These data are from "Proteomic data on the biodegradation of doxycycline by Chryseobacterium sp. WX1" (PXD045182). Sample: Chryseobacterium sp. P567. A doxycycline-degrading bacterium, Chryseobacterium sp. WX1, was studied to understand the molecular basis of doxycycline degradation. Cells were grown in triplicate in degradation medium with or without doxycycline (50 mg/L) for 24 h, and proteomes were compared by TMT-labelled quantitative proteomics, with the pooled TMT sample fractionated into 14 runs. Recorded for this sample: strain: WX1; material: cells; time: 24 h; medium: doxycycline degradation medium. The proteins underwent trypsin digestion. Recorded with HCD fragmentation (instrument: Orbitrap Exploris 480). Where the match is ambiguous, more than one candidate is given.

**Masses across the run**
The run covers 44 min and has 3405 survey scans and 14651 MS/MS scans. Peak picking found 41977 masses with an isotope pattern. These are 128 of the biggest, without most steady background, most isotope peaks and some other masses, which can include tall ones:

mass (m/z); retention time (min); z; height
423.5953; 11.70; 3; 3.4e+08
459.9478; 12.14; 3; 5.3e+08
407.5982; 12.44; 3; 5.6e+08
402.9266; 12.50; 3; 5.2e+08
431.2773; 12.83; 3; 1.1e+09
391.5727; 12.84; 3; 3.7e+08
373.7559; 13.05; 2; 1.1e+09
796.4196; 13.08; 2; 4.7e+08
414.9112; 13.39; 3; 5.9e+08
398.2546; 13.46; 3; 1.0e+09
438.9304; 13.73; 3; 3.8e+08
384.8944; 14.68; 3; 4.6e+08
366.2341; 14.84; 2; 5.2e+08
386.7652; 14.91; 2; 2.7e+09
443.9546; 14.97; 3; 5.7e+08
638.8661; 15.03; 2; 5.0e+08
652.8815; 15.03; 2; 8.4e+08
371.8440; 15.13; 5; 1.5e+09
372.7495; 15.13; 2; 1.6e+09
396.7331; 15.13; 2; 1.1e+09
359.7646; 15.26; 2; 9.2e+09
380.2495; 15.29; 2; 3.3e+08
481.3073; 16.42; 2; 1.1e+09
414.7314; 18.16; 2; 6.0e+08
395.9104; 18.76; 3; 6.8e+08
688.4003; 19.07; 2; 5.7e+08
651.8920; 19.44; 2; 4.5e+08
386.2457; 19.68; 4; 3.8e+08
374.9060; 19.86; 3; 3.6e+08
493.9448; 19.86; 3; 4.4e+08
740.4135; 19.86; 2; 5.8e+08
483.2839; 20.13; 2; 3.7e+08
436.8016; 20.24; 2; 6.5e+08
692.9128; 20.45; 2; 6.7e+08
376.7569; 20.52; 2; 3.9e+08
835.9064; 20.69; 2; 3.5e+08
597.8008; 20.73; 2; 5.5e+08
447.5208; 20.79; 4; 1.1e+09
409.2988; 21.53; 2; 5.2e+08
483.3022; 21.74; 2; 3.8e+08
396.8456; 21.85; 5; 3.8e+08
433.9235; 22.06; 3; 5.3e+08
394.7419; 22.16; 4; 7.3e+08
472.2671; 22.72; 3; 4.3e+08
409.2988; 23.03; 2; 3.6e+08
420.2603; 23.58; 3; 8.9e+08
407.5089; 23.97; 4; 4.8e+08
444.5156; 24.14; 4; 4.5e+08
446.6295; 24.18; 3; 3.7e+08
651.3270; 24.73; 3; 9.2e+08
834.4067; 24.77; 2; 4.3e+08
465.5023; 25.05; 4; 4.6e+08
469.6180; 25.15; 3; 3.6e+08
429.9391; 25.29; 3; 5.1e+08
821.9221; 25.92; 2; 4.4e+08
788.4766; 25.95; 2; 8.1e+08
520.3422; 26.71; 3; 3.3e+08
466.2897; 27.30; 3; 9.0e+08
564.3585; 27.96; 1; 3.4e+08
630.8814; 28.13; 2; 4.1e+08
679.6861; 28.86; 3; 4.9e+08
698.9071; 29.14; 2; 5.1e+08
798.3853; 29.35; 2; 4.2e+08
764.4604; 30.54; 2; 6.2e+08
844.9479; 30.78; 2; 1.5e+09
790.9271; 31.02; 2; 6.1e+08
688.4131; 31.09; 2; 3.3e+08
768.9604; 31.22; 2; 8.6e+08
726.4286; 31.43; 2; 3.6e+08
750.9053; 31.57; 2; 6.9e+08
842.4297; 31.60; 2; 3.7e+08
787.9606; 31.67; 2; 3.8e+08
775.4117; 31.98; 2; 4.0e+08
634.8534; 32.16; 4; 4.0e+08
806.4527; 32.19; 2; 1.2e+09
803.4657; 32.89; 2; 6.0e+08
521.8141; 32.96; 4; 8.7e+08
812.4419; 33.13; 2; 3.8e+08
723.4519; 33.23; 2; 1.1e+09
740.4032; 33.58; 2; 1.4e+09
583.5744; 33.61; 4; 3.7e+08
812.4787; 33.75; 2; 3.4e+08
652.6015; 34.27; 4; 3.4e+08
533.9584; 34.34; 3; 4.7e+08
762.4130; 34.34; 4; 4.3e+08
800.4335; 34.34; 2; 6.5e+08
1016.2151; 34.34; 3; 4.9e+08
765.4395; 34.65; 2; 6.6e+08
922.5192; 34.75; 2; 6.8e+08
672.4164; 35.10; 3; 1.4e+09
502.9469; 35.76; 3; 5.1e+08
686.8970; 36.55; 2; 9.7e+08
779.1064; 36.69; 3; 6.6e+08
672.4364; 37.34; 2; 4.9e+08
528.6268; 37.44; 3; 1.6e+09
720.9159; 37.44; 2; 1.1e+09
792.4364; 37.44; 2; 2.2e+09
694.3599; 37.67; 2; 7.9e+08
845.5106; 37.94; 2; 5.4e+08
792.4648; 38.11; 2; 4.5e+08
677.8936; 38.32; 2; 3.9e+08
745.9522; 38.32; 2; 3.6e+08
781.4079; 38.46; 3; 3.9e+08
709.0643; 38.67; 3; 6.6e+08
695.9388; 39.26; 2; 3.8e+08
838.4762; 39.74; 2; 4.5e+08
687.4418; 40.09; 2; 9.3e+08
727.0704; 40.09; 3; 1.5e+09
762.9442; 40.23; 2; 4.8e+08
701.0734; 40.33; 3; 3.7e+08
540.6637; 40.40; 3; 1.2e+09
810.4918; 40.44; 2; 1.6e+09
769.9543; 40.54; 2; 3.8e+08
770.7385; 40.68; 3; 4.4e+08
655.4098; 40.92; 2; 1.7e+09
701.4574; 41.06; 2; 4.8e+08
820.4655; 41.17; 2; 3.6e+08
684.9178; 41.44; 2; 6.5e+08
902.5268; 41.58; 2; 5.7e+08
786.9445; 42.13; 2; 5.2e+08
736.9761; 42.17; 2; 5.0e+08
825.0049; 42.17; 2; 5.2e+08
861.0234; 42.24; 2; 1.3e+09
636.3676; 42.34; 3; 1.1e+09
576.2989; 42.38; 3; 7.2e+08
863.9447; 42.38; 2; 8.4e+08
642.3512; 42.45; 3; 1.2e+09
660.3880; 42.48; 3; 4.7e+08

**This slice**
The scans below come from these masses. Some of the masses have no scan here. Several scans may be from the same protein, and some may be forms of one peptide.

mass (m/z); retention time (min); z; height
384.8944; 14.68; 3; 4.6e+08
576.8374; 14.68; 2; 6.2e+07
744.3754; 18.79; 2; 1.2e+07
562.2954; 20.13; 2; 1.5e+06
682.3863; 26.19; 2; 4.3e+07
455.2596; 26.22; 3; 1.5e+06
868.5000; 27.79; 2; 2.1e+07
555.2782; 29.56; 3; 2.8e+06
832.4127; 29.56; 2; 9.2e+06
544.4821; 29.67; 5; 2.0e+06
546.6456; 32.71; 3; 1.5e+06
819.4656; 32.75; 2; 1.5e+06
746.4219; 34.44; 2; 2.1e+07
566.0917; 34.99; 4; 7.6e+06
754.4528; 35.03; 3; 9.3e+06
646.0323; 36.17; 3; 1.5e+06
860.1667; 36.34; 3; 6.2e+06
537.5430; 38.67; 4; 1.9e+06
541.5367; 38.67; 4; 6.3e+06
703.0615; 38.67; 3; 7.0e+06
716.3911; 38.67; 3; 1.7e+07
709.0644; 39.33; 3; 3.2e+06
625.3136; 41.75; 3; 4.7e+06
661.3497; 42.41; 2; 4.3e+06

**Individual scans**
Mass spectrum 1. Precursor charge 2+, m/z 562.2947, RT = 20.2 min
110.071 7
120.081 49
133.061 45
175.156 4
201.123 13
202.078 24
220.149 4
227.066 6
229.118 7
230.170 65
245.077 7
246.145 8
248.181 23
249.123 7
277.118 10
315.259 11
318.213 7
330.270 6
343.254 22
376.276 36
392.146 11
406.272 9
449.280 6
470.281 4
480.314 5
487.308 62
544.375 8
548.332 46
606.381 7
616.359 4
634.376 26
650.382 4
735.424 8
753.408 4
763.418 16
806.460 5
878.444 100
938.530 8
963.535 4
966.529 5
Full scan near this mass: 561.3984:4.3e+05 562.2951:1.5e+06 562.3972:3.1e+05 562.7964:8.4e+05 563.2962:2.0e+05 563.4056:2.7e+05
Suggested sequence: K[TMT6plex]EFEDLN - fair
From: DNA-directed RNA polymerase subunit beta' (rpoC, A0A411DI51, Chryseobacterium indologenes), if the peptide is right
Explained peaks:
y1: 133.061
y2: 246.145
b2: 487.308
b3: 634.376
b4: 763.418
b5: 878.444
y2-NH3: 229.118
b2-NH3: 470.281
b3-H2O: 616.359
a1: 330.270
a3: 606.381
a4: 735.424
int ED-H2O: 227.066
int ED: 245.077
int EF-CO: 249.123
int EF: 277.118
int FED: 392.146
immonium F: 120.081
whole tag: 230.170

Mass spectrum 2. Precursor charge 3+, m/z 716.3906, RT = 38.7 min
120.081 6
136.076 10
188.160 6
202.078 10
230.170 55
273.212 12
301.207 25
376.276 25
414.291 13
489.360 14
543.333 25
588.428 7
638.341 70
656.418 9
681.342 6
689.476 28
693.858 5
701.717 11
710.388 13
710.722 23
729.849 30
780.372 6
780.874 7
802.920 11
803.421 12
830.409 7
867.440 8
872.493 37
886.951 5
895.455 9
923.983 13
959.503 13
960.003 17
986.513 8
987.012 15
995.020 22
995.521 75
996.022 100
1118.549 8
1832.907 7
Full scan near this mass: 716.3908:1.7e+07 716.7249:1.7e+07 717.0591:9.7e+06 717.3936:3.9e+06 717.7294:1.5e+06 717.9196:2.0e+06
Suggested sequence: [TMT6plex]-ALEITDSSFQDTVLK[TMT6plex] + a sodium ion in place of a proton (+21.982 Da) (site open) - good
From: Thioredoxin (trxA, A0A1Z3VXB4, Chryseobacterium indologenes)
Explained peaks:
y1: 376.276
y2: 489.360
y3: 588.428
y4: 689.476
y9++: 638.341
y12++: 802.920
y13++: 867.440
y14++: 923.983
b1: 301.207
b2: 414.291
b3: 543.333
b4: 656.418
b6: 872.493
a1: 273.212
precursor-H2O+++: 710.388
precursor-NH3+++: 710.722
immonium F: 120.081
whole tag: 230.170
y12++ isotope: 803.421

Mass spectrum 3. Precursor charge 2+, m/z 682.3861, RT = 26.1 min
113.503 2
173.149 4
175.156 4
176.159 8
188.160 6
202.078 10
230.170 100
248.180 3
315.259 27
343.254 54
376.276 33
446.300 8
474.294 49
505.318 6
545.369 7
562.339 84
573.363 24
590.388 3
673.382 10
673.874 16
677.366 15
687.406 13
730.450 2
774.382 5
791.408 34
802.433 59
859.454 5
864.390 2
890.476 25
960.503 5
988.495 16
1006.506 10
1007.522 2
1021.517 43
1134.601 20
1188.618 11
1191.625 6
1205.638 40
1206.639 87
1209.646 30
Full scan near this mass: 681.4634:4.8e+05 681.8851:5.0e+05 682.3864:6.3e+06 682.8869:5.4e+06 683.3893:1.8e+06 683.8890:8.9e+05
Suggested sequence: [TMT6plex]-LMVNDGEK[TMT6plex] - firm
From: DNA-directed RNA polymerase subunit beta' (rpoC, A0A411DI51, Chryseobacterium indologenes)
Explained peaks:
y1: 376.276
y2: 505.318
y3: 562.339
y4: 677.366
y5: 791.408
y6: 890.476
y7: 1021.517
b1: 343.254
b2: 474.294
b3: 573.363
b4: 687.406
b5: 802.433
b6: 859.454
b7: 988.495
y5-NH3: 774.382
a1: 315.259
a2: 446.300
a3: 545.369
a7: 960.503
precursor-H2O++: 673.382
precursor-NH3++: 673.874
whole tag: 230.170

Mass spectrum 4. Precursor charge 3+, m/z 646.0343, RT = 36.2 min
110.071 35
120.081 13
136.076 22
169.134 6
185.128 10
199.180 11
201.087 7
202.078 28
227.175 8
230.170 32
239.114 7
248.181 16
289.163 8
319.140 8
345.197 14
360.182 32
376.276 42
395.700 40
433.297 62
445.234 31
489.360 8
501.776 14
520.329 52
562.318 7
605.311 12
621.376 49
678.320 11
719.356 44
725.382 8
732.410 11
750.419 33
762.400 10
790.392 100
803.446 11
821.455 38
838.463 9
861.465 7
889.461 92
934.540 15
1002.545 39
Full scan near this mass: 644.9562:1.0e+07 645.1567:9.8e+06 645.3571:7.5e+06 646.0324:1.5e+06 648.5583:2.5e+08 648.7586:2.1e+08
Suggested sequence: [TMT6plex]-DPYNAVIIAETSGK[TMT6plex] - good
From: DNA-directed RNA polymerase subunit beta' (rpoC, A0A411DI51, Chryseobacterium indologenes)
Explained peaks:
y1: 376.276
y2: 433.297
y3: 520.329
y4: 621.376
y5: 750.419
y6: 821.455
y7: 934.540
b1: 345.197
b3: 605.311
b4: 719.356
b5: 790.392
b6: 889.461
b7: 1002.545
y5-H2O: 732.410
y6-H2O: 803.446
a5: 762.400
a6: 861.465
int IA: 185.128
int II-CO: 199.180
int AE: 201.087
int II: 227.175
immonium Y: 136.076
whole tag: 230.170

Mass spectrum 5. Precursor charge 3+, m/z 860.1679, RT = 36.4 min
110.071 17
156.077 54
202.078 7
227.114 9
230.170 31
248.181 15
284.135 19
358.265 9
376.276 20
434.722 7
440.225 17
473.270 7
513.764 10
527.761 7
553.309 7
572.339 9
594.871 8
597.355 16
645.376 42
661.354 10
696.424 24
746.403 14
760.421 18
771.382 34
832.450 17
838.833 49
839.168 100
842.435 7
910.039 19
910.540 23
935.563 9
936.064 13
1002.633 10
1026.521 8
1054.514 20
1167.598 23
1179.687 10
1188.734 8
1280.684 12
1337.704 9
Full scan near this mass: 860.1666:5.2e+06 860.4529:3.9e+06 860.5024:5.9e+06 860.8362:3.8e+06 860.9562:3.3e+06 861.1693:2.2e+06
Suggested sequence: [TMT6plex]-M[Oxidation]VANVPYGSILSVK[TMT6plex]PGDK[TMT6plex] - good
From: DNA-directed RNA polymerase subunit beta' (rpoC, A0A411DI51, Chryseobacterium indologenes)
Explained peaks:
y1: 376.276
y4: 645.376
y5: 1002.633
y7: 1188.734
y7++: 594.871
y13++: 910.039
b4: 661.354
b5: 760.421
y1-H2O: 358.265
b4-CH4SO: 597.355
b5-CH4SO: 696.424
precursor-CH4SO+++: 838.833
whole tag: 230.170
precursor-CH4SO+++ isotope: 839.168
y13++ isotope: 910.540

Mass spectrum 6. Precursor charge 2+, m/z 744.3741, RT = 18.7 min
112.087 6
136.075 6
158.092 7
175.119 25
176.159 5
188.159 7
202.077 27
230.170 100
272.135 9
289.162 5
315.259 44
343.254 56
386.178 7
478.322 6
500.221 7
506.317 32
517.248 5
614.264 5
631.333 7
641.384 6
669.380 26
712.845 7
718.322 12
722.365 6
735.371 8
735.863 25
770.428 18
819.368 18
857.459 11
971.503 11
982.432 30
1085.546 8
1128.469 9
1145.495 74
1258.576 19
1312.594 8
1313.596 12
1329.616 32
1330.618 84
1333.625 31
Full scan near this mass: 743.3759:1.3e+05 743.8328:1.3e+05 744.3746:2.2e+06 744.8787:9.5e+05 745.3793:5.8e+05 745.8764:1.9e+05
Suggested sequence: [TMT6plex]-IYYTSNNNNR - firm
From: DUF4290 domain-containing protein (EU348_05755, A0A411DK45, Chryseobacterium indologenes)
Explained peaks:
y1: 175.119
y2: 289.162
y4: 517.248
y6: 718.322
y7: 819.368
y8: 982.432
y9: 1145.495
b1: 343.254
b2: 506.317
b3: 669.380
b4: 770.428
b5: 857.459
b6: 971.503
b7: 1085.546
y1-NH3: 158.092
y2-NH3: 272.135
y3-NH3: 386.178
y4-NH3: 500.221
y5-NH3: 614.264
y9-NH3: 1128.469
a1: 315.259
a2: 478.322
a3: 641.384
precursor-H2O++: 735.371
precursor-NH3++: 735.863
immonium R-NH3: 112.087
immonium Y: 136.075
whole tag: 230.170

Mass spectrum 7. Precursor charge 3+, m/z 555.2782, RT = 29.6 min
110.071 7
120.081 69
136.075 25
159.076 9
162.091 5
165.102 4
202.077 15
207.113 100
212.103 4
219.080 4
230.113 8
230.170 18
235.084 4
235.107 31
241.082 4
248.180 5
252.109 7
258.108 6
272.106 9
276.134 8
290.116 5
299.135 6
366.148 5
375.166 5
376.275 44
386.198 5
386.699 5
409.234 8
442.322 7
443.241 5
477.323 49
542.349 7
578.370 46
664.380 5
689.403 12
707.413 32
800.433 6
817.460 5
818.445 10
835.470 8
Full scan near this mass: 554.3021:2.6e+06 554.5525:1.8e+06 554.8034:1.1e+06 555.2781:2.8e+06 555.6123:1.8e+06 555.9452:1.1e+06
Suggested sequence: SFMSAASFQETTK[TMT6plex] - firm
From: DNA-directed RNA polymerase subunit beta' (rpoC, A0A411DI51, Chryseobacterium indologenes)
Explained peaks:
y1: 376.275
y2: 477.323
y3: 578.370
y4: 707.413
y5: 835.470
b2: 235.107
b3: 366.148
y4-H2O: 689.403
y5-H2O: 817.460
y5-NH3: 818.445
y5-H2O++: 409.234
a2: 207.113
int SA: 159.076
int SAA-H2O: 212.103
int MS: 219.080
int SAA: 230.113
int QE: 258.108
int MSA-H2O: 272.106
int FQ: 276.134
int MSA: 290.116
immonium F: 120.081
whole tag: 230.170

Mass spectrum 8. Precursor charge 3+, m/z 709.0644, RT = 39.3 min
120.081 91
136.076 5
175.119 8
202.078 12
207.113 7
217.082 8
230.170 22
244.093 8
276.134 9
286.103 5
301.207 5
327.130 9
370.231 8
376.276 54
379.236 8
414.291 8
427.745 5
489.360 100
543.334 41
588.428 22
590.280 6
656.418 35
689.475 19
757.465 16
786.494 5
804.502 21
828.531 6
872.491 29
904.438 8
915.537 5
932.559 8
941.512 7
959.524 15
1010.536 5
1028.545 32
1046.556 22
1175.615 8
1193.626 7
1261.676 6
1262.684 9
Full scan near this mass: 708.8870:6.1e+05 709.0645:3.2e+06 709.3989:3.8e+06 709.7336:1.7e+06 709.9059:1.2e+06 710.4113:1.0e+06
Against scan 2, this peptide measures about 21.98 Da lighter. Shared peaks include that scan's b2, b3, b4, b6, y1, y2, y3 and y4.
Suggested sequence: [TMT6plex]-ALEITDSSFQDTVLK[TMT6plex] - firm
From: Thioredoxin (trxA, A0A1Z3VXB4, Chryseobacterium indologenes)
Explained peaks:
y1: 376.276
y2: 489.360
y3: 588.428
y4: 689.475
y5: 804.502
y6: 932.559
b1: 301.207
b2: 414.291
b3: 543.334
b4: 656.418
b5: 757.465
b6: 872.491
b7: 959.524
b8: 1046.556
b9: 1193.626
y5-H2O: 786.494
y6-NH3: 915.537
b7-H2O: 941.512
b8-H2O: 1028.545
b9-H2O: 1175.615
int TD: 217.082
int QD: 244.093
int FQ: 276.134
immonium F: 120.081
whole tag: 230.170

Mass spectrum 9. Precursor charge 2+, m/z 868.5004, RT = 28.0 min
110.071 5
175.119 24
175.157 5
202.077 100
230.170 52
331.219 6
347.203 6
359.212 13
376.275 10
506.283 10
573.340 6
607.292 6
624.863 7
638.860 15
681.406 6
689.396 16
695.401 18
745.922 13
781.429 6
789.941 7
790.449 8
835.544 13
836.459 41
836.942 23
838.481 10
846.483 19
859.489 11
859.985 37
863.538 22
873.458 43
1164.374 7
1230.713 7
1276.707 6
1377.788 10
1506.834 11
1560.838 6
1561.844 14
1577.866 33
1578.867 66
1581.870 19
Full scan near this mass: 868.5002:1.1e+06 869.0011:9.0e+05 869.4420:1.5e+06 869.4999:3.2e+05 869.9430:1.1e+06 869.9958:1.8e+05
Suggested sequence: [TMT6plex]-EFK[TMT6plex]PGQMITAR - firm
From: DNA-directed RNA polymerase subunit beta' (rpoC, A0A411DI51, Chryseobacterium indologenes)
Explained peaks:
y1: 175.119
y3: 347.203
y8: 873.458
y9: 1230.713
y10: 1377.788
y10++: 689.396
b1: 359.212
b2: 506.283
b3: 863.538
b6++: 573.340
b7: 1276.707
b7++: 638.860
b8++: 695.401
b9++: 745.922
a1: 331.219
a3: 835.544
precursor-H2O++: 859.489
precursor-NH3++: 859.985
whole tag: 230.170

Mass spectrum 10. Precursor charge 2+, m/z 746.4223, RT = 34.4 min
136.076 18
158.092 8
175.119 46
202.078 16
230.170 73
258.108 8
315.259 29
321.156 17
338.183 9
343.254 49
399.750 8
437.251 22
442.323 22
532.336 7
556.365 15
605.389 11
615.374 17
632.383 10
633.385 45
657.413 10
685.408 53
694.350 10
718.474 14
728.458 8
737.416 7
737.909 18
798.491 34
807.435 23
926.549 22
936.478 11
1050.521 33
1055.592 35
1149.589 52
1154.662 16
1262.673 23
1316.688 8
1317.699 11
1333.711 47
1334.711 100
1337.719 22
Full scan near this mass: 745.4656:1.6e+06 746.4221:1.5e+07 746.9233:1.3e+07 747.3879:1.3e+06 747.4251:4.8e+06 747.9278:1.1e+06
Suggested sequence: [TMT6plex]-LVNEIQEVYR - firm
From: DNA-directed RNA polymerase subunit beta' (rpoC, A0A411DI51, Chryseobacterium indologenes)
Explained peaks:
y1: 175.119
y2: 338.183
y3: 437.251
y5: 694.350
y6: 807.435
y7: 936.478
y8: 1050.521
y9: 1149.589
b1: 343.254
b2: 442.323
b3: 556.365
b4: 685.408
b5: 798.491
b6: 926.549
b7: 1055.592
b8: 1154.662
y1-NH3: 158.092
y2-NH3: 321.156
a1: 315.259
a4: 657.413
precursor-H2O++: 737.416
precursor-NH3++: 737.909
int QE: 258.108
immonium Y: 136.076
whole tag: 230.170

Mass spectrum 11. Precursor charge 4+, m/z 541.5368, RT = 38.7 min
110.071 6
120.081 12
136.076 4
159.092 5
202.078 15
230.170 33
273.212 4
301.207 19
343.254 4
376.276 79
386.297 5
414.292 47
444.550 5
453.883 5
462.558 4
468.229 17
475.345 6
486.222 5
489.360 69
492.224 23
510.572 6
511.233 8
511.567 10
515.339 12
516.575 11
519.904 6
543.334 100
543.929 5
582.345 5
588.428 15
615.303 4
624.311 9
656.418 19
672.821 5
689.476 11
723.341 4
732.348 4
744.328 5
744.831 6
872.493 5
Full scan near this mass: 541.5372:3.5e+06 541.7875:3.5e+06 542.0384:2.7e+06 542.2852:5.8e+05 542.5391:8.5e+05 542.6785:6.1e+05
Against scan 8, the neutral mass is about 37.95 Da heavier. Recurring here: scan 8's b2, b3, b4, b6, y1, y2, y3 and y4.
Suggested sequence: [TMT6plex]-ALEITDSSFQDTVLK[TMT6plex] + a calcium ion in place of two protons (+37.947 Da) (site open) - good
From: Thioredoxin (trxA, A0A1Z3VXB4, Chryseobacterium indologenes)
Explained peaks:
y1: 376.276
y2: 489.360
y3: 588.428
y4: 689.476
b1: 301.207
b2: 414.292
b3: 543.334
b4: 656.418
b6: 872.493
a1: 273.212
a2: 386.297
a3: 515.339
immonium F: 120.081
whole tag: 230.170

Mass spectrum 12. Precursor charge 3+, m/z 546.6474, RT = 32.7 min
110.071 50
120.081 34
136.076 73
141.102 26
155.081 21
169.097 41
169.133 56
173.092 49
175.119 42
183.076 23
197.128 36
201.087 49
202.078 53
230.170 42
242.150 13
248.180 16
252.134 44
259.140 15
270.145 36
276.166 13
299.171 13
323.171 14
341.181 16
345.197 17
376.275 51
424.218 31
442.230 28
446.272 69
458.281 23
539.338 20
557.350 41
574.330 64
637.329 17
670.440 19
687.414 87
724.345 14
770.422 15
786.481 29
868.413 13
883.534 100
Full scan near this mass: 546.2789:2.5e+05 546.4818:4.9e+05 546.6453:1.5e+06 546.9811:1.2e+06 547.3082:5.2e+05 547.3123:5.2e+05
Suggested sequence: EALPATATPVLQGITR - firm
From: DNA-directed RNA polymerase subunit beta' (rpoC, A0A411DI51, Chryseobacterium indologenes)
Explained peaks:
y1: 175.119
y2: 276.166
y4: 446.272
y5: 574.330
y6: 687.414
y7: 786.481
y8: 883.534
b2: 201.087
y2-NH3: 259.140
b2-H2O: 183.076
a2: 173.092
int PAT-H2O: 252.134
int PAT: 270.145
int LQG: 299.171
int PATA: 341.181
int PATAT: 442.230

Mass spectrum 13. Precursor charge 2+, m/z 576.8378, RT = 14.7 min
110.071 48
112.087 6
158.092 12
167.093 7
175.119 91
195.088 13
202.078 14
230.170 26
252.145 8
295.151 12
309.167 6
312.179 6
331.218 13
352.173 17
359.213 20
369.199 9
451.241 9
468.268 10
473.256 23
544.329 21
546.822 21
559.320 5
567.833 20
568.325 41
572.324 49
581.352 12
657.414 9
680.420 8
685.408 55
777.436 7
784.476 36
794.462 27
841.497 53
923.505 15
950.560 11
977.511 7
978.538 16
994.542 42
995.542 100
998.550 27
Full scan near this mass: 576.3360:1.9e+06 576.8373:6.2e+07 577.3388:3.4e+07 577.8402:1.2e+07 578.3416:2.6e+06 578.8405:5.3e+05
Suggested sequence: [TMT6plex]-ENVIVGHR - firm
From: DNA-directed RNA polymerase subunit beta' (rpoC, A0A411DI51, Chryseobacterium indologenes)
Explained peaks:
y1: 175.119
y2: 312.179
y3: 369.199
y4: 468.268
y5: 581.352
y6: 680.420
y7: 794.462
b1: 359.213
b2: 473.256
b3: 572.324
b4: 685.408
b5: 784.476
b6: 841.497
y1-NH3: 158.092
y2-NH3: 295.151
y3-NH3: 352.173
y4-NH3: 451.241
y7-NH3: 777.436
a1: 331.218
a3: 544.329
a4: 657.414
precursor-H2O++: 567.833
precursor-NH3++: 568.325
int GH-CO: 167.093
int GH: 195.088
immonium H: 110.071
immonium R-NH3: 112.087
whole tag: 230.170

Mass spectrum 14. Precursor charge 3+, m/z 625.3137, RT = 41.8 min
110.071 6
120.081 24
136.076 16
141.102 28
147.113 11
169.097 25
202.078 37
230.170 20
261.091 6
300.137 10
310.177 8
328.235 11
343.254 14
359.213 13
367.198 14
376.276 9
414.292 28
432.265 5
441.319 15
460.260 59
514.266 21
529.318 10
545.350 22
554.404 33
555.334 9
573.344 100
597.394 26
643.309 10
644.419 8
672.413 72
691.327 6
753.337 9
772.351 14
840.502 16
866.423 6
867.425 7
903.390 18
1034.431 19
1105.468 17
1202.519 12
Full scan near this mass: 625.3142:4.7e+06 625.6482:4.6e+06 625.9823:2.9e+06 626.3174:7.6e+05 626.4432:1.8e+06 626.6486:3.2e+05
Suggested sequence: [TMT6plex]-NEM[Oxidation]AMAIIDFMGQR as its M+2 isotope - speculative
From: DUF4290 domain-containing protein (EU348_05755, A0A411DK45, Chryseobacterium indologenes), if the peptide is right
Explained peaks:
y6: 753.337
y7: 866.423
b4: 691.327
immonium F: 120.081
whole tag: 230.170
y7 isotope: 867.425

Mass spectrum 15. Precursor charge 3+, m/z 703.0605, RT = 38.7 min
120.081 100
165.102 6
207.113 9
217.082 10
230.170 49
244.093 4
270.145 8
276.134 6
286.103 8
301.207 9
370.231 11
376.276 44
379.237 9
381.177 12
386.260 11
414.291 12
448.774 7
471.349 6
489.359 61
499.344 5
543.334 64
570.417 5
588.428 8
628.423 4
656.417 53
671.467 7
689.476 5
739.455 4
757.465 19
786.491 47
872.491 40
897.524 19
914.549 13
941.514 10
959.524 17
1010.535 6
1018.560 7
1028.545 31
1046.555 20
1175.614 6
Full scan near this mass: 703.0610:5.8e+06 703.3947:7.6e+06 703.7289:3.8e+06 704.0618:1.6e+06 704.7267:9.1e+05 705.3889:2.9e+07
Suggested sequence: [TMT6plex]-ALEITDSSFQD[Dehydrated]TVLK[TMT6plex] - tentative; [TMT6plex]-ALEITDSSFQDT[Dehydrated]VLK[TMT6plex] - tentative
Too few site-determining ions to place the modification firmly.
From: Thioredoxin (trxA, A0A1Z3VXB4, Chryseobacterium indologenes)
Explained peaks for the first candidate:
y1: 376.276
y2: 489.359
y3: 588.428
y4: 689.476
y5: 786.491
y6: 914.549
b1: 301.207
b2: 414.291
b3: 543.334
b4: 656.417
b5: 757.465
b6: 872.491
b7: 959.524
b8: 1046.555
y2-H2O: 471.349
y3-H2O: 570.417
y4-H2O: 671.467
y6-NH3: 897.524
y6-H2O++: 448.774
b5-H2O: 739.455
b7-H2O: 941.514
b8-H2O: 1028.545
b9-H2O: 1175.614
a4: 628.423
a8: 1018.560
int TD: 217.082
int FQ: 276.134
immonium F: 120.081
whole tag: 230.170

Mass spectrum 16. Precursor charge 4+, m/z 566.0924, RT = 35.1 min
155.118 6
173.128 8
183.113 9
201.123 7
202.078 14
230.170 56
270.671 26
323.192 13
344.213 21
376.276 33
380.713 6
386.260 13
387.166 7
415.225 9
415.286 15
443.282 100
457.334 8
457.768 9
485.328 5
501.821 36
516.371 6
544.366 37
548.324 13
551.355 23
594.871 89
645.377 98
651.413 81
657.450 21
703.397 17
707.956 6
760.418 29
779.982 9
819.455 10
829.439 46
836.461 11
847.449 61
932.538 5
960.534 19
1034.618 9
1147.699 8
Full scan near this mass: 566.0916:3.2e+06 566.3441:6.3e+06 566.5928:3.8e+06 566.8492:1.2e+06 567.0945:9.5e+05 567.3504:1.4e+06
Compared with scan 5, the neutral mass is about 317.14 Da lighter. The peaks in common include scan 5's y1, y4 and y7++. Moved by the same mass: scan 5's b4 to 344.213 (b1 here), b5 to 443.282 (b2 here).
Suggested sequence: [TMT6plex]-NVPYGSILSVK[TMT6plex]PGDK[TMT6plex] - firm
From: DNA-directed RNA polymerase subunit beta' (rpoC, A0A411DI51, Chryseobacterium indologenes)
Explained peaks:
y1: 376.276
y3: 548.324
y4: 645.377
y4++: 323.192
y5++: 501.821
y6++: 551.355
y7++: 594.871
y8++: 651.413
y9++: 707.956
y11++: 779.982
b1: 344.213
b2: 443.282
b4: 703.397
b5: 760.418
b6: 847.449
b7: 960.534
b6-H2O: 829.439
a2: 415.286
a6: 819.455
a7: 932.538
int SI-CO: 173.128
int SI-H2O: 183.113
int SI: 201.123
int VK[TMT6plex]: 457.334
int SVK[TMT6plex]: 544.366
int LSVK[TMT6plex]: 657.450
whole tag: 230.170

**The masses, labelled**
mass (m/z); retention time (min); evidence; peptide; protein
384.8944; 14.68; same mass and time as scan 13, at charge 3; [TMT6plex]-ENVIVGHR; rpoC
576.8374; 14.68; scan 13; [TMT6plex]-ENVIVGHR; rpoC
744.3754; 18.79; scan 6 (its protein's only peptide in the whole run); [TMT6plex]-IYYTSNNNNR; DUF4290 domain-containing protein (A0A411DK45) (rests on one peptide)
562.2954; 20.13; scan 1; K[TMT6plex]EFEDLN (uncertain); rpoC, if the peptide is right
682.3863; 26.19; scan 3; [TMT6plex]-LMVNDGEK[TMT6plex]; rpoC
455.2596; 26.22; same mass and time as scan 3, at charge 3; [TMT6plex]-LMVNDGEK[TMT6plex]; rpoC
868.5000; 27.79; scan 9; [TMT6plex]-EFK[TMT6plex]PGQMITAR; rpoC
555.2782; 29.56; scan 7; SFMSAASFQETTK[TMT6plex]; rpoC
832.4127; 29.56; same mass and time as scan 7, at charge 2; SFMSAASFQETTK[TMT6plex]; rpoC
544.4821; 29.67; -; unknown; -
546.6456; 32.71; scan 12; EALPATATPVLQGITR; rpoC
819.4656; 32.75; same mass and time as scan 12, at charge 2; EALPATATPVLQGITR; rpoC
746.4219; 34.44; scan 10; [TMT6plex]-LVNEIQEVYR; rpoC
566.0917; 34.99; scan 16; [TMT6plex]-NVPYGSILSVK[TMT6plex]PGDK[TMT6plex]; rpoC
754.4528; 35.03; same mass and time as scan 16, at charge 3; [TMT6plex]-NVPYGSILSVK[TMT6plex]PGDK[TMT6plex]; rpoC
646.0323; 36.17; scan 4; [TMT6plex]-DPYNAVIIAETSGK[TMT6plex]; rpoC
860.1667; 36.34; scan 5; [TMT6plex]-M[Oxidation]VANVPYGSILSVK[TMT6plex]PGDK[TMT6plex]; rpoC
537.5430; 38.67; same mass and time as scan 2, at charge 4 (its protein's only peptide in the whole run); [TMT6plex]-ALEITDSSFQDTVLK[TMT6plex] and a sodium ion in place of a proton (+21.982 Da), position not fixed by the fragments; trxA (rests on one peptide)
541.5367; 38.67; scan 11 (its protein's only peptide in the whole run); [TMT6plex]-ALEITDSSFQDTVLK[TMT6plex] with a calcium ion in place of two protons (+37.947 Da) (unlocalised); trxA (rests on one peptide)
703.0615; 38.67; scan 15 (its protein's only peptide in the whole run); [TMT6plex]-ALEITDSSFQD[Dehydrated]TVLK[TMT6plex] (site uncertain); trxA (rests on one peptide)
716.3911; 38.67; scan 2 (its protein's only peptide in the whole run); [TMT6plex]-ALEITDSSFQDTVLK[TMT6plex] with a sodium ion in place of a proton (+21.982 Da); the site is not settled; trxA (rests on one peptide)
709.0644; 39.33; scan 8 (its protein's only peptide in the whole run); [TMT6plex]-ALEITDSSFQDTVLK[TMT6plex]; trxA (rests on one peptide)
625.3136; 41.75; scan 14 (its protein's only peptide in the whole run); [TMT6plex]-NEM[Oxidation]AMAIIDFMGQR as its M+2 isotope (only a guess); DUF4290 domain-containing protein (A0A411DK45), if the peptide is right (rests on one peptide)
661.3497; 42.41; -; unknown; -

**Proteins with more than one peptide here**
- Scans 3, 4, 5, 7, 9, 10, 12, 13 and 16: 9 peptides of DNA-directed RNA polymerase subunit beta' (rpoC, A0A411DI51, Chryseobacterium indologenes). These scans cover residues 1006-1023, 1034-1047, 1107-1114, 1232-1241, 1305-1315, 1336-1351, 1358-1370 and 1389-1396 of its 1421 residues. Scan 1 may belong here too.